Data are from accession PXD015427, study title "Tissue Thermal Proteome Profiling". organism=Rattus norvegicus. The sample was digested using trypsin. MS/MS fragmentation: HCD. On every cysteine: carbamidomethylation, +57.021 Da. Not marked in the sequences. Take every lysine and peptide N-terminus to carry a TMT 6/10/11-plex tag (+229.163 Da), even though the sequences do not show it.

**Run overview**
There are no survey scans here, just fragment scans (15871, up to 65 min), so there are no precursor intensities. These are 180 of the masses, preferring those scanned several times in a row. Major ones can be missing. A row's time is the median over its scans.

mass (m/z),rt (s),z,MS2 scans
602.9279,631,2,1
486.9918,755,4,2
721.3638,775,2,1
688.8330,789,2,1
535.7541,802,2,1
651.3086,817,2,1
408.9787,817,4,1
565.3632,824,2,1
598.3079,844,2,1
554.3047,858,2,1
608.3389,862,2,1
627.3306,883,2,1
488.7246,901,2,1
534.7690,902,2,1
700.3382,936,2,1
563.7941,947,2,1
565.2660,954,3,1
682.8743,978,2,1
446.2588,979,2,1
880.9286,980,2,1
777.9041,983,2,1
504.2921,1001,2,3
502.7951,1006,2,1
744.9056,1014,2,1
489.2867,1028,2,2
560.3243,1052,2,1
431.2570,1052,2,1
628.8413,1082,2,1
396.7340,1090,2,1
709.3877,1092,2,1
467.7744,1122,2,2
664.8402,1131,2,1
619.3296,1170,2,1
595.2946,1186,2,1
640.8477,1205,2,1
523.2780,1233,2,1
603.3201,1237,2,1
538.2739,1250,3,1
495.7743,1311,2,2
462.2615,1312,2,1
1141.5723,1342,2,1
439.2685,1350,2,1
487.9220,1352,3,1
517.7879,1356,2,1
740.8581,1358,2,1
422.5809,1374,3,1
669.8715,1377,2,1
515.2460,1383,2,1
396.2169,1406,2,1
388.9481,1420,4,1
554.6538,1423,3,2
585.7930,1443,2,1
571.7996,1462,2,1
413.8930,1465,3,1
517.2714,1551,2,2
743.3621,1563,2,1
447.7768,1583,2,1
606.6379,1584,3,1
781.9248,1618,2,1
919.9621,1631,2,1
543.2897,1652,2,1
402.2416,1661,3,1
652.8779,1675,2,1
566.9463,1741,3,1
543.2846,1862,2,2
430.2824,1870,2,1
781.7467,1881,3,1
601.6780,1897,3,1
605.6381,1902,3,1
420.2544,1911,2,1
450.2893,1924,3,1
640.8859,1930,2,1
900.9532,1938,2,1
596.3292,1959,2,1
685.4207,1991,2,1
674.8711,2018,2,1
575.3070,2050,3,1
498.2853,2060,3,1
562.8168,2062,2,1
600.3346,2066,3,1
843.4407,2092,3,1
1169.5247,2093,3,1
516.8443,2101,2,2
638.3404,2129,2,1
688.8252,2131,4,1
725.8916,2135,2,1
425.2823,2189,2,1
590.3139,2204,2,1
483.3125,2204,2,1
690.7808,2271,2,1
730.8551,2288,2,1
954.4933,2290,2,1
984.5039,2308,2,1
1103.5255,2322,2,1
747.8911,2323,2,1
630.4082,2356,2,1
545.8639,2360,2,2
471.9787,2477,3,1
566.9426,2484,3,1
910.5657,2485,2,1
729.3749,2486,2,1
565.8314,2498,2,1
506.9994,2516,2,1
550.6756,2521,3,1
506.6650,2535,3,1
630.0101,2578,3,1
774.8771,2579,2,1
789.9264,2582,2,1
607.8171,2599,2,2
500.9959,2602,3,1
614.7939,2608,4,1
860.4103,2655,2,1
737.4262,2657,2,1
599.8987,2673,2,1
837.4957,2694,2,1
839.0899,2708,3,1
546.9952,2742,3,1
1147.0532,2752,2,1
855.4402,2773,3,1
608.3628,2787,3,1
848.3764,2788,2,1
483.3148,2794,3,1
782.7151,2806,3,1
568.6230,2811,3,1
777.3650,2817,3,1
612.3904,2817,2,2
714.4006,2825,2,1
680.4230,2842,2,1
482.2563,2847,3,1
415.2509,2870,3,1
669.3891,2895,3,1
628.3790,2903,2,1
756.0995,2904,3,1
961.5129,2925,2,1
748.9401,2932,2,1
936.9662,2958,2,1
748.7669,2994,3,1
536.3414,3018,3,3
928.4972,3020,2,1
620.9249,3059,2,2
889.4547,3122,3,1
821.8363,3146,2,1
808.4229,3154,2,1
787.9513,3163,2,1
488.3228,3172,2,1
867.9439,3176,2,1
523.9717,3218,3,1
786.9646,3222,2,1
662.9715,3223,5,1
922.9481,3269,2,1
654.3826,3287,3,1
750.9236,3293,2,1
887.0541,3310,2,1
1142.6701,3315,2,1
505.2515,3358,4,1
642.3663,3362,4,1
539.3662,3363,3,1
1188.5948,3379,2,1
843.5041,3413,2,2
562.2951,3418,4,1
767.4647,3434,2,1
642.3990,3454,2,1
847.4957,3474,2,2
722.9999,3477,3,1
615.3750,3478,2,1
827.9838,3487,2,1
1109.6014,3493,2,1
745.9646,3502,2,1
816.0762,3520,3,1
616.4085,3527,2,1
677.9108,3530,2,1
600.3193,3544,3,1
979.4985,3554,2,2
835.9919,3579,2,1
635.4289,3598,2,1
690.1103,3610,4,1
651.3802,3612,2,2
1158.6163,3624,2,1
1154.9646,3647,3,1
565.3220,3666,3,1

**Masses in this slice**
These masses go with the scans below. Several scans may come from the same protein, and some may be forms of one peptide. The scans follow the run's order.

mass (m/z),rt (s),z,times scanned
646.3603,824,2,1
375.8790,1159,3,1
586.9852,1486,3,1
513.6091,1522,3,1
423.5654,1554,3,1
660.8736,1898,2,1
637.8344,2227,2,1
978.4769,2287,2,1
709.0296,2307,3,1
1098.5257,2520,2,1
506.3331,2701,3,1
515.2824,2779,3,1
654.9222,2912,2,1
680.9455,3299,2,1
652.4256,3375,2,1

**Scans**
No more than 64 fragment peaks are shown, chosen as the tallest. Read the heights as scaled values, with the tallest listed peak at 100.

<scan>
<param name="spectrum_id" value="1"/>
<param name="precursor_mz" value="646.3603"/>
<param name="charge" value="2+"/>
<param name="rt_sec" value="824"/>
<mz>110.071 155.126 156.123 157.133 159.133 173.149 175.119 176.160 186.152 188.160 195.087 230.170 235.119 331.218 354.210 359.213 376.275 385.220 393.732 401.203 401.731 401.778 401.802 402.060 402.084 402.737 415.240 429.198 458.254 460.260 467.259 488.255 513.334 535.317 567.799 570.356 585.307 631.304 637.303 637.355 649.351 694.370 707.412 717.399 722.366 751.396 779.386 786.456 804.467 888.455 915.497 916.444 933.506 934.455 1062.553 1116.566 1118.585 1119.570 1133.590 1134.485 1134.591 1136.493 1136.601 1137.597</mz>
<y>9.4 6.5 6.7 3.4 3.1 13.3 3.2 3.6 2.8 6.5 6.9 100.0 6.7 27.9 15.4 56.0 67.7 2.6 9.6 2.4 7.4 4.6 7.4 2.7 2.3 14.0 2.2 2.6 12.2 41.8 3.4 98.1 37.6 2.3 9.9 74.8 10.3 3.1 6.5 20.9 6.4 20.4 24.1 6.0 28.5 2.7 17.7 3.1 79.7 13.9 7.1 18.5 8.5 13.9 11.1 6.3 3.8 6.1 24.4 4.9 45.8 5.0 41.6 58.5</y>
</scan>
Match: EEPHGHK - firm
Matched peaks:
376.275	y1 +K
513.334	y2 +H
570.356	y3 +G
707.412	y4 +H
354.210	y4++
804.467	y5 +P
402.737	y5++
933.506	y6 +E
467.259	y6++
359.213	b1 +E
488.255	b2 +E
585.307	b3 +P
722.366	b4 +H
779.386	b5 +G
916.444	b6 +H
915.497	y6-H2O
458.254	y6-H2O++
331.218	a1
460.260	a2
694.370	a4
751.396	a5
888.455	a6
637.355	prec-H2O++
195.087	internal HG
235.119	internal PH
429.198	internal PHGH
110.071	immonium H
230.170	tag ion

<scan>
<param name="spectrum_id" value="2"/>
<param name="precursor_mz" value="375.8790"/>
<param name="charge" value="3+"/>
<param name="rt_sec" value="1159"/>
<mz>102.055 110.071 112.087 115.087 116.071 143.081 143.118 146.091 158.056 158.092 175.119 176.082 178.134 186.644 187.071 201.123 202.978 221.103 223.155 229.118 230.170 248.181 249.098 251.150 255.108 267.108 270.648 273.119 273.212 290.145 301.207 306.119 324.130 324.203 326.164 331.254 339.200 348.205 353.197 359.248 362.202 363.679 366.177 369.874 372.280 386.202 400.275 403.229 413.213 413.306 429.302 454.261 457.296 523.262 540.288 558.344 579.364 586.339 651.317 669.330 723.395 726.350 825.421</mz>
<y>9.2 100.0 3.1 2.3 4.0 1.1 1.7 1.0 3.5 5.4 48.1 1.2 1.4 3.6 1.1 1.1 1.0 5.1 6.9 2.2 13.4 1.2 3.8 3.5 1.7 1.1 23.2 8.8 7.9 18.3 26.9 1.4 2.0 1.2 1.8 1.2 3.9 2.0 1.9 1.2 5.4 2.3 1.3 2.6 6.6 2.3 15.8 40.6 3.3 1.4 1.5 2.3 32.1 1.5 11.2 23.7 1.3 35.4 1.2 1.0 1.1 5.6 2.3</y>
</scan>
Match: AVGEHIDR - firm
Matched peaks:
175.119	y1 +R
290.145	y2 +D
403.229	y3 +I
540.288	y4 +H
270.648	y4++
669.330	y5 +E
726.350	y6 +G
363.679	y6++
825.421	y7 +V
413.213	y7++
301.207	b1 +A
400.275	b2 +V
457.296	b3 +G
586.339	b4 +E
723.395	b5 +H
362.202	b5++
158.092	y1-NH3
273.119	y2-NH3
386.202	y3-NH3
523.262	y4-NH3
651.317	y5-H2O
326.164	y5-H2O++
353.197	b5-H2O++
273.212	a1
372.280	a2
429.302	a3
558.344	a4
369.874	prec-H2O+++
187.071	internal GE
201.123	internal ID-CO
223.155	internal HI-CO
229.118	internal ID
249.098	internal EH-H2O
251.150	internal HI
267.108	internal EH
306.119	internal GEH-H2O
324.130	internal GEH
366.177	internal HID
102.055	immonium E
110.071	immonium H
112.087	immonium R-NH3
230.170	tag ion

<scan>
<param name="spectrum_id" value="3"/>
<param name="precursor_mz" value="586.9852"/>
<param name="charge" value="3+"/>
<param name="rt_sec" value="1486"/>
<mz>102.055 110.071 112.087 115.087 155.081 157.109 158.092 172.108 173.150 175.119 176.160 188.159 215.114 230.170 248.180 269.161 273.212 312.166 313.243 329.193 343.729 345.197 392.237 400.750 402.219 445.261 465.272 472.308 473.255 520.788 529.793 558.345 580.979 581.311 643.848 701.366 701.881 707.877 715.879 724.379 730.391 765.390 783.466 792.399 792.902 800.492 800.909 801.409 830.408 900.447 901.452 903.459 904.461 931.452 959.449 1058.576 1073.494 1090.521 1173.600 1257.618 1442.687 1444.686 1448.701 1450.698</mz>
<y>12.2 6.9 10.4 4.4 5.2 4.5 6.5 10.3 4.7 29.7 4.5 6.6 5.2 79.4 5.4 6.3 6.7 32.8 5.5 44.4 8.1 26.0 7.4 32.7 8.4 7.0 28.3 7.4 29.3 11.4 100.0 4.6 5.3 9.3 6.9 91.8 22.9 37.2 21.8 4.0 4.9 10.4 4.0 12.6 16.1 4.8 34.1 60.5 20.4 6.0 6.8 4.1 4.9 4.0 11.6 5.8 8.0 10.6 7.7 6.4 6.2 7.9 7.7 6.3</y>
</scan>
Match: DGALDEENKPGR - firm
Matched peaks:
175.119	y1 +R
329.193	y3 +PG
343.729	y4++ +K
800.492	y5 +N
400.750	y5++
465.272	y6++ +E
1058.576	y7 +E
529.793	y7++
1173.600	y8 +D
643.848	y9++ +L
707.877	y11++ +GA
345.197	b1 +D
402.219	b2 +G
473.255	b3 +A
701.366	b5 +LD
830.408	b6 +E
959.449	b7 +E
1073.494	b8 +N
715.879	b9++ +K
157.109	y1-H2O
158.092	y1-NH3
215.114	y2-NH3
312.166	y3-NH3
783.466	y5-NH3
392.237	y5-NH3++
520.788	y7-H2O++
445.261	a3
931.452	a7
580.979	prec-H2O+++
581.311	prec-NH3+++
155.081	internal PG
472.308	internal NK
730.391	internal EENK
102.055	immonium E
112.087	immonium R-NH3
230.170	tag ion

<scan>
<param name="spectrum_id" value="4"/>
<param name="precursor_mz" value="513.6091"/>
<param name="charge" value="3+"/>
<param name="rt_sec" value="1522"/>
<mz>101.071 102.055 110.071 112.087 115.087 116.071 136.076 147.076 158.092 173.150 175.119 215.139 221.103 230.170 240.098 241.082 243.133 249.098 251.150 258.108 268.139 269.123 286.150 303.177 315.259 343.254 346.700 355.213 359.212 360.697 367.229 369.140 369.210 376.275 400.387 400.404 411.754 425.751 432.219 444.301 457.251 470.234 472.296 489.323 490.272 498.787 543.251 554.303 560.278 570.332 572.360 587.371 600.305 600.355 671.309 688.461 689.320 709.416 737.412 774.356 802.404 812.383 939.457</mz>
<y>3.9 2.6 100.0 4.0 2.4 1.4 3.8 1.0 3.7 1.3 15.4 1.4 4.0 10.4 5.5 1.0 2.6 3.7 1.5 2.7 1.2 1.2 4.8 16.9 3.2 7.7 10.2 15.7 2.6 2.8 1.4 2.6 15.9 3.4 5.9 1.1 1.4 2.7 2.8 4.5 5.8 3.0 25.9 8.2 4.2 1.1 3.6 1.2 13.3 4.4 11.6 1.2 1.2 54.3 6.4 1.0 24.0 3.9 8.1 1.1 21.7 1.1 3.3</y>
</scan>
Match: LEQHLEQEQR - firm
Matched peaks:
175.119	y1 +R
303.177	y2 +Q
432.219	y3 +E
560.278	y4 +Q
689.320	y5 +E
802.404	y6 +L
939.457	y7 +H
470.234	y7++
343.254	b1 +L
472.296	b2 +E
600.355	b3 +Q
737.412	b4 +H
369.210	b4++
425.751	b5++ +L
490.272	b6++ +E
554.303	b7++ +Q
158.092	y1-NH3
286.150	y2-NH3
543.251	y4-NH3
671.309	y5-H2O
360.697	b4-NH3++
315.259	a1
444.301	a2
572.360	a3
709.416	a4
215.139	internal LE-CO
240.098	internal EQ-H2O
243.133	internal LE
251.150	internal HL
258.108	internal EQ
101.071	immonium Q
102.055	immonium E
110.071	immonium H
112.087	immonium R-NH3
230.170	tag ion

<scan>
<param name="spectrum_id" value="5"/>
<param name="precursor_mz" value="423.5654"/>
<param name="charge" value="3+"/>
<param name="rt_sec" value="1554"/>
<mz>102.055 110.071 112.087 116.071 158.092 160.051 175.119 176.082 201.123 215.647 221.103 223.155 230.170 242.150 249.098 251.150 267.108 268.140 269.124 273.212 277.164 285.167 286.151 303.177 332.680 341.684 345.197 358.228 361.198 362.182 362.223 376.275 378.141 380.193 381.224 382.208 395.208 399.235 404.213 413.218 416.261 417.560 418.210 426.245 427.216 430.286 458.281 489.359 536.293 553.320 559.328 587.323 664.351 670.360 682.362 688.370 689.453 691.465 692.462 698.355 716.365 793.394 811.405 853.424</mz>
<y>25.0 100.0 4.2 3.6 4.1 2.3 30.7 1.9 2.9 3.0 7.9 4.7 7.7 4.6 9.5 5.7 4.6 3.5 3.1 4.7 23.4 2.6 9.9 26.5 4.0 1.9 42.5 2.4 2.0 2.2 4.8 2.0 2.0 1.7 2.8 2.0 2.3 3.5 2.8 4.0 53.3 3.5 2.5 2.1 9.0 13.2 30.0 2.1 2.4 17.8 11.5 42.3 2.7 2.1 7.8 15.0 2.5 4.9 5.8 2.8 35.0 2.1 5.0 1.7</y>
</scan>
Match: DIEEHLQR - firm
Matched peaks:
175.119	y1 +R
303.177	y2 +Q
416.261	y3 +L
553.320	y4 +H
277.164	y4++
682.362	y5 +E
341.684	y5++
811.405	y6 +E
345.197	b1 +D
458.281	b2 +I
587.323	b3 +E
716.365	b4 +E
853.424	b5 +H
427.216	b5++
158.092	y1-NH3
285.167	y2-H2O
286.151	y2-NH3
399.235	y3-NH3
536.293	y4-NH3
664.351	y5-H2O
332.680	y5-H2O++
793.394	y6-H2O
698.355	b4-H2O
418.210	b5-H2O++
430.286	a2
559.328	a3
688.370	a4
417.560	prec-H2O+++
223.155	internal HL-CO
242.150	internal LQ
249.098	internal EH-H2O
251.150	internal HL
267.108	internal EH
362.182	internal EHL-H2O
380.193	internal EHL
102.055	immonium E
110.071	immonium H
112.087	immonium R-NH3
230.170	tag ion

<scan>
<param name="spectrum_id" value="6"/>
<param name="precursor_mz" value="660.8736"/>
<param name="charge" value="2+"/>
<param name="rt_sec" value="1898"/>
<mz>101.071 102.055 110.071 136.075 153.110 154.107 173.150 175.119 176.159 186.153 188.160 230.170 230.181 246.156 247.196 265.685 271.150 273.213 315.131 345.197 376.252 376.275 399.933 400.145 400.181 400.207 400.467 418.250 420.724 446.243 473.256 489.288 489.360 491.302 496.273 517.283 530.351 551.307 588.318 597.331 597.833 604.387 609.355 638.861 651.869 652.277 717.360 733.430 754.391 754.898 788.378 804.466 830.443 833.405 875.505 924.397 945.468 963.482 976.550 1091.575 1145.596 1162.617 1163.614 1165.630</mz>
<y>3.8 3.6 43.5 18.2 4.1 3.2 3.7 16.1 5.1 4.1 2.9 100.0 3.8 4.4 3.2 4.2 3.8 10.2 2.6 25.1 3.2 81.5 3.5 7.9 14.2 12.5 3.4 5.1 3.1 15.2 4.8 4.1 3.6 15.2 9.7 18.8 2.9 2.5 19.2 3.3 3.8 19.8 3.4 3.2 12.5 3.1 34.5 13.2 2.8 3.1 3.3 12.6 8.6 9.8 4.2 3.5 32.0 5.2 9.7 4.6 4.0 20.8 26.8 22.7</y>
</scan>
Match: DTAAELDK - firm
Matched peaks:
376.275	y1 +K
491.302	y2 +D
604.387	y3 +L
733.430	y4 +E
804.466	y5 +A
875.505	y6 +A
976.550	y7 +T
345.197	b1 +D
446.243	b2 +T
517.283	b3 +A
588.318	b4 +A
717.360	b5 +E
830.443	b6 +L
945.468	b7 +D
418.250	a2
489.288	a3
651.869	prec-H2O++
102.055	immonium E
230.170	tag ion

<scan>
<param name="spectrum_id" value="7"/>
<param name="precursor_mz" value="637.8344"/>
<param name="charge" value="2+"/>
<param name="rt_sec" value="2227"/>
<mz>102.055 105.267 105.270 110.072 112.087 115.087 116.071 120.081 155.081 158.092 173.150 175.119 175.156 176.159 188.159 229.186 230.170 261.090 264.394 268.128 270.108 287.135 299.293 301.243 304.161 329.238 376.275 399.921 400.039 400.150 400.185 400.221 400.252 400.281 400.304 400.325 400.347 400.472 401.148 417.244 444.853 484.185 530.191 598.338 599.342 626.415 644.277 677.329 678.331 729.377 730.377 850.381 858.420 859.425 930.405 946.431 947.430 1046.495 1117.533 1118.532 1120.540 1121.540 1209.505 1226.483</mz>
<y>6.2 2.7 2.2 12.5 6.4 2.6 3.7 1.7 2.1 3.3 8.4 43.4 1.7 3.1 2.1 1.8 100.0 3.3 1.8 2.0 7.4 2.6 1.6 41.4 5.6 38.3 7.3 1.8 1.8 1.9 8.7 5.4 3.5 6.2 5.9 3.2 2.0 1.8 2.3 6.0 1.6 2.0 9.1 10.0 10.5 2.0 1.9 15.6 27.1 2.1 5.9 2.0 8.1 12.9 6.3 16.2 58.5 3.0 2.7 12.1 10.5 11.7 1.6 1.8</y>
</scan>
Match: VPGDMEIER - firm
Matched peaks:
175.119	y1 +R
304.161	y2 +E
417.244	y3 +I
677.329	y5 +ME
946.431	y8 +PGD
329.238	b1 +V
598.338	b4 +PGD
729.377	b5 +M
858.420	b6 +E
158.092	y1-NH3
287.135	y2-NH3
400.221	y3-NH3
301.243	a1
270.108	internal PGD
401.148	internal PGDM
530.191	internal PGDME
102.055	immonium E
112.087	immonium R-NH3
230.170	tag ion

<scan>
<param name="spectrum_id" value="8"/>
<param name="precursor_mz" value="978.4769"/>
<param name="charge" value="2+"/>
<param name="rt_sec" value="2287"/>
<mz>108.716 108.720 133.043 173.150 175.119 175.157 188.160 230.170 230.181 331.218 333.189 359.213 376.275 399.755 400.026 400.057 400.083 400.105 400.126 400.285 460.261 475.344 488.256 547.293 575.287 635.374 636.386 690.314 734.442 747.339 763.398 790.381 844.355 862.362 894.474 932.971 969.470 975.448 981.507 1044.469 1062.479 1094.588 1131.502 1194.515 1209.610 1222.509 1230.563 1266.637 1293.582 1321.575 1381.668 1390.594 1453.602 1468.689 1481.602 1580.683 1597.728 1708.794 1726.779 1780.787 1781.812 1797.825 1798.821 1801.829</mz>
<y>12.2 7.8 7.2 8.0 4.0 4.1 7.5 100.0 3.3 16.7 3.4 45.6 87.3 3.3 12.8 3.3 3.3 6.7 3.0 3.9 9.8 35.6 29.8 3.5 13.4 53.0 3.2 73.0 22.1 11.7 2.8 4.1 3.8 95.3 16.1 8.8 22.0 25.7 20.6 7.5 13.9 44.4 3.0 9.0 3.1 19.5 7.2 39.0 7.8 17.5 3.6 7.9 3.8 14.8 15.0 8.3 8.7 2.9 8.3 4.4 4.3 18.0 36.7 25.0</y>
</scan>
Match: EESDGDLSCVCVK - firm
Matched peaks:
376.275	y1 +K
475.344	y2 +V
635.374	y3 +C
734.442	y4 +V
894.474	y5 +C
981.507	y6 +S
1094.588	y7 +L
1209.610	y8 +D
1266.637	y9 +G
1381.668	y10 +D
1468.689	y11 +S
1597.728	y12 +E
359.213	b1 +E
488.256	b2 +E
575.287	b3 +S
690.314	b4 +D
747.339	b5 +G
862.362	b6 +D
975.448	b7 +L
1062.479	b8 +S
1222.509	b9 +C
1321.575	b10 +V
1481.602	b11 +C
1580.683	b12 +V
844.355	b6-H2O
1044.469	b8-H2O
331.218	a1
460.261	a2
547.293	a3
1194.515	a9
1293.582	a10
969.470	prec-H2O++
133.043	immonium C(cam)
230.170	tag ion

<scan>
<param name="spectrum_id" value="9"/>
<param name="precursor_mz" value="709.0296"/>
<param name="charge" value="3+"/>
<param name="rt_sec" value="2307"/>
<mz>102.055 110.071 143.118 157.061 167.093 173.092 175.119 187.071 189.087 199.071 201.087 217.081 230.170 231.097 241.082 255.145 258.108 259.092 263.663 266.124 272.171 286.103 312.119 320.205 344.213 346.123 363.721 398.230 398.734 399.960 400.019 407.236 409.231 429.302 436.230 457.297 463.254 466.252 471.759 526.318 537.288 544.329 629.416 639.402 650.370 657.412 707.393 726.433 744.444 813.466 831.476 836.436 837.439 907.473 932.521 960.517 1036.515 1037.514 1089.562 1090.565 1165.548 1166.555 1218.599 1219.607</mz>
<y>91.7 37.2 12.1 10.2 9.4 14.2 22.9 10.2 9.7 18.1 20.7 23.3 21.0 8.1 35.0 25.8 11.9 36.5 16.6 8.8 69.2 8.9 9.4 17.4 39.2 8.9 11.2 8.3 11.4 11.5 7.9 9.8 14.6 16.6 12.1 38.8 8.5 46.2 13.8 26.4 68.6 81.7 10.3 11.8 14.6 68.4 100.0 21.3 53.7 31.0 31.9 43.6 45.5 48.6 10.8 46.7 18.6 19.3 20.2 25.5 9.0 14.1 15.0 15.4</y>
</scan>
Match: NISLSSEEEAEGLAGHPR - firm
Matched peaks:
175.119	y1 +R
272.171	y2 +P
409.231	y3 +H
466.252	y4 +G
537.288	y5 +A
650.370	y6 +L
707.393	y7 +G
836.436	y8 +E
907.473	y9 +A
1036.515	y10 +E
1165.548	y11 +E
344.213	b1 +N
457.297	b2 +I
544.329	b3 +S
657.412	b4 +L
744.444	b5 +S
831.476	b6 +S
960.517	b7 +E
1089.562	b8 +E
1218.599	b9 +E
255.145	y2-NH3
526.318	b3-H2O
639.402	b4-H2O
726.433	b5-H2O
813.466	b6-H2O
429.302	a2
629.416	a4
932.521	a7
173.092	internal EA-CO
187.071	internal EG
189.087	internal SE-CO
199.071	internal SE-H2O
201.087	internal EA
217.081	internal SE
231.097	internal EE-CO
241.082	internal EE-H2O
258.108	internal AEG
259.092	internal EE
266.124	internal AGH
346.123	internal SEE
102.055	immonium E
110.071	immonium H
230.170	tag ion
837.439	y8 13C
1037.514	y10 13C
1090.565	b8 13C
1219.607	b9 13C

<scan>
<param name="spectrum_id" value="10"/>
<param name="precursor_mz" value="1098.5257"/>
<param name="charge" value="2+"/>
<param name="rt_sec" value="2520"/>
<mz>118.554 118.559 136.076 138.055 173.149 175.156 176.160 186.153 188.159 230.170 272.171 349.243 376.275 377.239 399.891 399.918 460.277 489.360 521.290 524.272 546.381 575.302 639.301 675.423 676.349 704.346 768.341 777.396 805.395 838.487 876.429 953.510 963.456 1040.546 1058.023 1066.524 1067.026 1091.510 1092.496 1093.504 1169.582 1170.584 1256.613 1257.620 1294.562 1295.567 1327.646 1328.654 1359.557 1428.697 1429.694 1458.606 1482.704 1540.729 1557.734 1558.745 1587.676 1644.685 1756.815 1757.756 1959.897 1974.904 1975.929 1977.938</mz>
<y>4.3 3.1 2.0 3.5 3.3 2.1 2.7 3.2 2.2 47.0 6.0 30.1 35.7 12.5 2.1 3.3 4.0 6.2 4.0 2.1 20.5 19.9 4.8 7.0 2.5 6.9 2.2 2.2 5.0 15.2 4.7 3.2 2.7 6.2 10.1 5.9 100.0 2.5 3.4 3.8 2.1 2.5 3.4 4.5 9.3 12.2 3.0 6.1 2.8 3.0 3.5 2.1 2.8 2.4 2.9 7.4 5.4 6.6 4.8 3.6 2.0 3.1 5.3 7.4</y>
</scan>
Match: FM(+15.99)DETASESDYEGIK - firm
Matched peaks:
376.275	y1 +K
489.360	y2 +I
546.381	y3 +G
675.423	y4 +E
838.487	y5 +Y
953.510	y6 +D
1040.546	y7 +S
1169.582	y8 +E
1256.613	y9 +S
1327.646	y10 +A
1428.697	y11 +T
1557.734	y12 +E
377.239	b1 +F
524.272	b2 +M(+15.99)
639.301	b3 +D
768.341	b4 +E
1540.729	y12-NH3
460.277	b2-CH4SO
575.302	b3-CH4SO
704.346	b4-CH4SO
805.395	b5-CH4SO
876.429	b6-CH4SO
963.456	b7-CH4SO
1092.496	b8-CH4SO
1294.562	b10-CH4SO
349.243	a1
1066.524	prec-CH4SO++
136.076	immonium Y
230.170	tag ion
1093.504	b8-CH4SO 13C
1170.584	y8 13C
1257.620	y9 13C
1295.567	b10-CH4SO 13C
1429.694	y11 13C

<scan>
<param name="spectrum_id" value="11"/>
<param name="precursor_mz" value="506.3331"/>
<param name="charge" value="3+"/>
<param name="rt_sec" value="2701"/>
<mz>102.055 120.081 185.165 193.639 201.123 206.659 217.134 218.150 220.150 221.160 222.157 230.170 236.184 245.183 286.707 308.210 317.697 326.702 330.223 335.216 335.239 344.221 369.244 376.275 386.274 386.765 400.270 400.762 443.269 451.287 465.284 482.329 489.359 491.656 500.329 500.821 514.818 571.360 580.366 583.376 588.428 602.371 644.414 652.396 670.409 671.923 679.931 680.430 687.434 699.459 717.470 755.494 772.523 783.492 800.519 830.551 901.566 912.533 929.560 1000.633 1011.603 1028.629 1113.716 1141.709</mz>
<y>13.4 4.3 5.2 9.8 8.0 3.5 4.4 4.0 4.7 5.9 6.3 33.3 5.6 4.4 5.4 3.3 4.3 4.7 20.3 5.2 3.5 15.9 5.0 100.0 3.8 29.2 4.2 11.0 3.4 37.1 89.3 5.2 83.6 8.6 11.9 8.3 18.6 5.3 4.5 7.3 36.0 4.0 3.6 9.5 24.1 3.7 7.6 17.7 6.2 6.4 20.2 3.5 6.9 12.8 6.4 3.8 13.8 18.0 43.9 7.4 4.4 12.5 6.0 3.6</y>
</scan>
Match: RITSLEVIK - firm
Matched peaks:
376.275	y1 +K
489.359	y2 +I
245.183	y2++
588.428	y3 +V
717.470	y4 +E
830.551	y5 +L
386.274	b1 +R
193.639	b1++
687.434	b4 +ITS
344.221	b4++
800.519	b5 +L
400.762	b5++
929.560	b6 +E
465.284	b6++
1028.629	b7 +V
514.818	b7++
1141.709	b8 +I
571.360	b8++
699.459	y4-H2O
1113.716	y8-H2O
482.329	b2-NH3
583.376	b3-NH3
670.409	b4-NH3
335.216	b4-H2O++
783.492	b5-NH3
912.533	b6-NH3
1011.603	b7-NH3
772.523	a5
901.566	a6
1000.633	a7
500.329	prec-H2O+++
201.123	internal SL
102.055	immonium E
230.170	tag ion

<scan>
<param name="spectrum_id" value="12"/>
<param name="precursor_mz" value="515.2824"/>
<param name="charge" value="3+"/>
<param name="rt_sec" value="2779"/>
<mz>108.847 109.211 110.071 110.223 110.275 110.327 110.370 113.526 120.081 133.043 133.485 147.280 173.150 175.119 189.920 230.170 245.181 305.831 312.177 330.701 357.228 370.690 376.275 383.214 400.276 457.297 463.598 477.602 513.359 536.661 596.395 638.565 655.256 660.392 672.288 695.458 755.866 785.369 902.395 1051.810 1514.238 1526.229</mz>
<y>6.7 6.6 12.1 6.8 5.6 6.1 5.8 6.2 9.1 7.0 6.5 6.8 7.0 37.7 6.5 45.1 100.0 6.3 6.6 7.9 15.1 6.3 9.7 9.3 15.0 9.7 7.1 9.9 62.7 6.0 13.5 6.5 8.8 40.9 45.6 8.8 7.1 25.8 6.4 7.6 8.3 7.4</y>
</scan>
Match: VALM(+15.99)VLCEAHR - firm
Matched peaks:
175.119	y1 +R
312.177	y2 +H
383.214	y3 +A
672.288	y5 +CE
785.369	y6 +L
400.276	b2 +VA
513.359	b3 +L
660.392	b4 +M(+15.99)
655.256	y5-NH3
596.395	b4-CH4SO
110.071	immonium H
133.043	immonium C(cam)
230.170	tag ion

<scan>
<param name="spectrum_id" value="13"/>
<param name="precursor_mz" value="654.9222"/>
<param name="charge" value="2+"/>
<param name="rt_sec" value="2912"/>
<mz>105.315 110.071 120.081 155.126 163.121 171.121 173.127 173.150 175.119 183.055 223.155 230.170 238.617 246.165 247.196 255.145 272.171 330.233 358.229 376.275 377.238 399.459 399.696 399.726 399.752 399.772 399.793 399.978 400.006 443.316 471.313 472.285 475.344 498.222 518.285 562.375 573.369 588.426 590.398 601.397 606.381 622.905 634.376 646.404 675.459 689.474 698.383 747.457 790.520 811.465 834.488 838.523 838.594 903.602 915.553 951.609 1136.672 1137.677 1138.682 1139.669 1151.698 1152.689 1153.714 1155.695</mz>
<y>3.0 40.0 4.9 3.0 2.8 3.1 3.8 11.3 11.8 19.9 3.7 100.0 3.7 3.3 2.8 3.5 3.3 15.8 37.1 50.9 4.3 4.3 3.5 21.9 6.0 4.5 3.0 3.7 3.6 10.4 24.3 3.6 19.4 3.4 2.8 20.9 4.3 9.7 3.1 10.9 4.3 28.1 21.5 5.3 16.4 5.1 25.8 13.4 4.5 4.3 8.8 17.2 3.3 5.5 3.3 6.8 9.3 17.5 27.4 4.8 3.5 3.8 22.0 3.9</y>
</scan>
Match: QLYLSVK - good
Matched peaks:
376.275	y1 +K
475.344	y2 +V
562.375	y3 +S
675.459	y4 +L
838.523	y5 +Y
951.609	y6 +L
358.229	b1 +Q
471.313	b2 +L
634.376	b3 +Y
747.457	b4 +L
834.488	b5 +S
915.553	b6-H2O
330.233	a1
443.316	a2
606.381	a3
646.404	prec-NH3++
230.170	tag ion

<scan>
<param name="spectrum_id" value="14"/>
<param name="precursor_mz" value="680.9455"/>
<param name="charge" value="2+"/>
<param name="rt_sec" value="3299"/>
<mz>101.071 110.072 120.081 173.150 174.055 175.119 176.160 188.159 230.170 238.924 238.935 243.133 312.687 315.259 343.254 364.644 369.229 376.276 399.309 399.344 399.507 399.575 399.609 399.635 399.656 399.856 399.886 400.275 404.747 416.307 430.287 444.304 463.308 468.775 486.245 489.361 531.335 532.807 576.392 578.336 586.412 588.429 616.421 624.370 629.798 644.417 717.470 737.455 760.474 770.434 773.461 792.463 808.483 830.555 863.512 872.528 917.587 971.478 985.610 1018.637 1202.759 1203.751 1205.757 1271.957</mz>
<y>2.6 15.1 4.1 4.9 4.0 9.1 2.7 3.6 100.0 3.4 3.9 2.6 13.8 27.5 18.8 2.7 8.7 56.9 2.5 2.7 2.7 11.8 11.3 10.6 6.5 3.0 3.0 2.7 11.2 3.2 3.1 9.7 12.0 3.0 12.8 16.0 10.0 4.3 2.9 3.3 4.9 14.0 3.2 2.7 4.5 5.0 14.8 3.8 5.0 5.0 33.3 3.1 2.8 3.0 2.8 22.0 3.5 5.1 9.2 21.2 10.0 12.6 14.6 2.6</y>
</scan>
Against scan 11, this peptide measures about 156.10 Da lighter. Shared peaks include that scan's y1, y2, y3, y4 and y5. Shifted by that mass: that scan's b4 to 531.335 (b3 here), b5 to 644.417 (b4 here), b6 to 773.461 (b5 here), b7 to 872.528 (b6 here), b8 to 985.610 (b7 here).
Match: ITSLEVIK - firm
Matched peaks:
376.276	y1 +K
489.361	y2 +I
588.429	y3 +V
717.470	y4 +E
830.555	y5 +L
917.587	y6 +S
1018.637	y7 +T
343.254	b1 +I
444.304	b2 +T
531.335	b3 +S
644.417	b4 +L
773.461	b5 +E
872.528	b6 +V
985.610	b7 +I
315.259	a1
416.307	a2
616.421	a4
243.133	internal LE
230.170	tag ion

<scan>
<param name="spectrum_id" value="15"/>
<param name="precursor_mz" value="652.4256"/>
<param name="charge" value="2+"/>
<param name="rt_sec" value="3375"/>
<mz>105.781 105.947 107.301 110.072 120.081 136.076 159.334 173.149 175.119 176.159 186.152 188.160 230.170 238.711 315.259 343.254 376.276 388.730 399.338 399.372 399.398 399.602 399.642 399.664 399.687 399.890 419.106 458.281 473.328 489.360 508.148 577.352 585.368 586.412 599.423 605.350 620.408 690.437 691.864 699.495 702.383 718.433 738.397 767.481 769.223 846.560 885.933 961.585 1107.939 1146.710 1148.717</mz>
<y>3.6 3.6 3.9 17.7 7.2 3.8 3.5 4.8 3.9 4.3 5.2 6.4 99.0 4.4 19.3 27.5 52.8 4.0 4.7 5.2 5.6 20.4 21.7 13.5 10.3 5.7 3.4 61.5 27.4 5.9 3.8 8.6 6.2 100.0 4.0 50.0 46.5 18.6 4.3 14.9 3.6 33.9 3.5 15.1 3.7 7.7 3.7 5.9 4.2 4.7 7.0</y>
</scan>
Match: LDFLPLK - firm
Matched peaks:
376.276	y1 +K
489.360	y2 +L
586.412	y3 +P
699.495	y4 +L
846.560	y5 +F
961.585	y6 +D
343.254	b1 +L
458.281	b2 +D
605.350	b3 +F
718.433	b4 +L
315.259	a1
577.352	a3
690.437	a4
120.081	immonium F
230.170	tag ion

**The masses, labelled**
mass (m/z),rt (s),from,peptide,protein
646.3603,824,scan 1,EEPHGHK,Phf11
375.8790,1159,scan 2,AVGEHIDR,Zfand2b
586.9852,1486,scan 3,DGALDEENKPGR,Map1a
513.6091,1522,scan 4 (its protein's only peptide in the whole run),LEQHLEQEQR,Cep131 (rests on one peptide)
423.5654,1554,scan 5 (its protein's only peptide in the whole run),DIEEHLQR,Stub1 (rests on one peptide)
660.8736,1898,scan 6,DTAAELDK,Map1a
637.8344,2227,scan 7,VPGDMEIER,Cygb
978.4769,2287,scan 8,EESDGDLSCVCVK,Pf4
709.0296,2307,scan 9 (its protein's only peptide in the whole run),NISLSSEEEAEGLAGHPR,Rabl6 (rests on one peptide)
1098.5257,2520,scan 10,FM(+15.99)DETASESDYEGIK,Phf11
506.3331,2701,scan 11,RITSLEVIK,Pf4
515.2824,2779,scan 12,VALM(+15.99)VLCEAHR,Ehmt2
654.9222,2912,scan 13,QLYLSVK,Ehmt2
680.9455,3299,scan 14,ITSLEVIK,Pf4
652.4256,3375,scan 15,LDFLPLK,Zfand2b

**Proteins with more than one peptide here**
- Scans 1 and 10: 2 peptides of PHD finger protein 11 (Phf11, Q5I0E2). These scans cover residues 189-195 and 231-245 of its 336 residues.
- Scans 2 and 15: 2 peptides of AN1-type zinc finger protein 2B (Zfand2b, Q4KLG9). These scans cover residues 18-24 and 75-82 of its 257 residues.
- Scans 3 and 6: 2 peptides of Microtubule-associated protein 1A (Map1a, P34926). These scans cover residues 1359-1370 and 1387-1394 of its 2774 residues.
- Scans 8, 11 and 14: 3 peptides of Platelet factor 4 (Pf4, P06765). These scans cover residues 36-48 and 58-66 of its 105 residues.
- Scans 12 and 13: 2 peptides of Euchromatic histone lysine methyltransferase 2 (Ehmt2, A0ABK0L391). These scans cover residues 649-659 and 827-833 of its 1384 residues.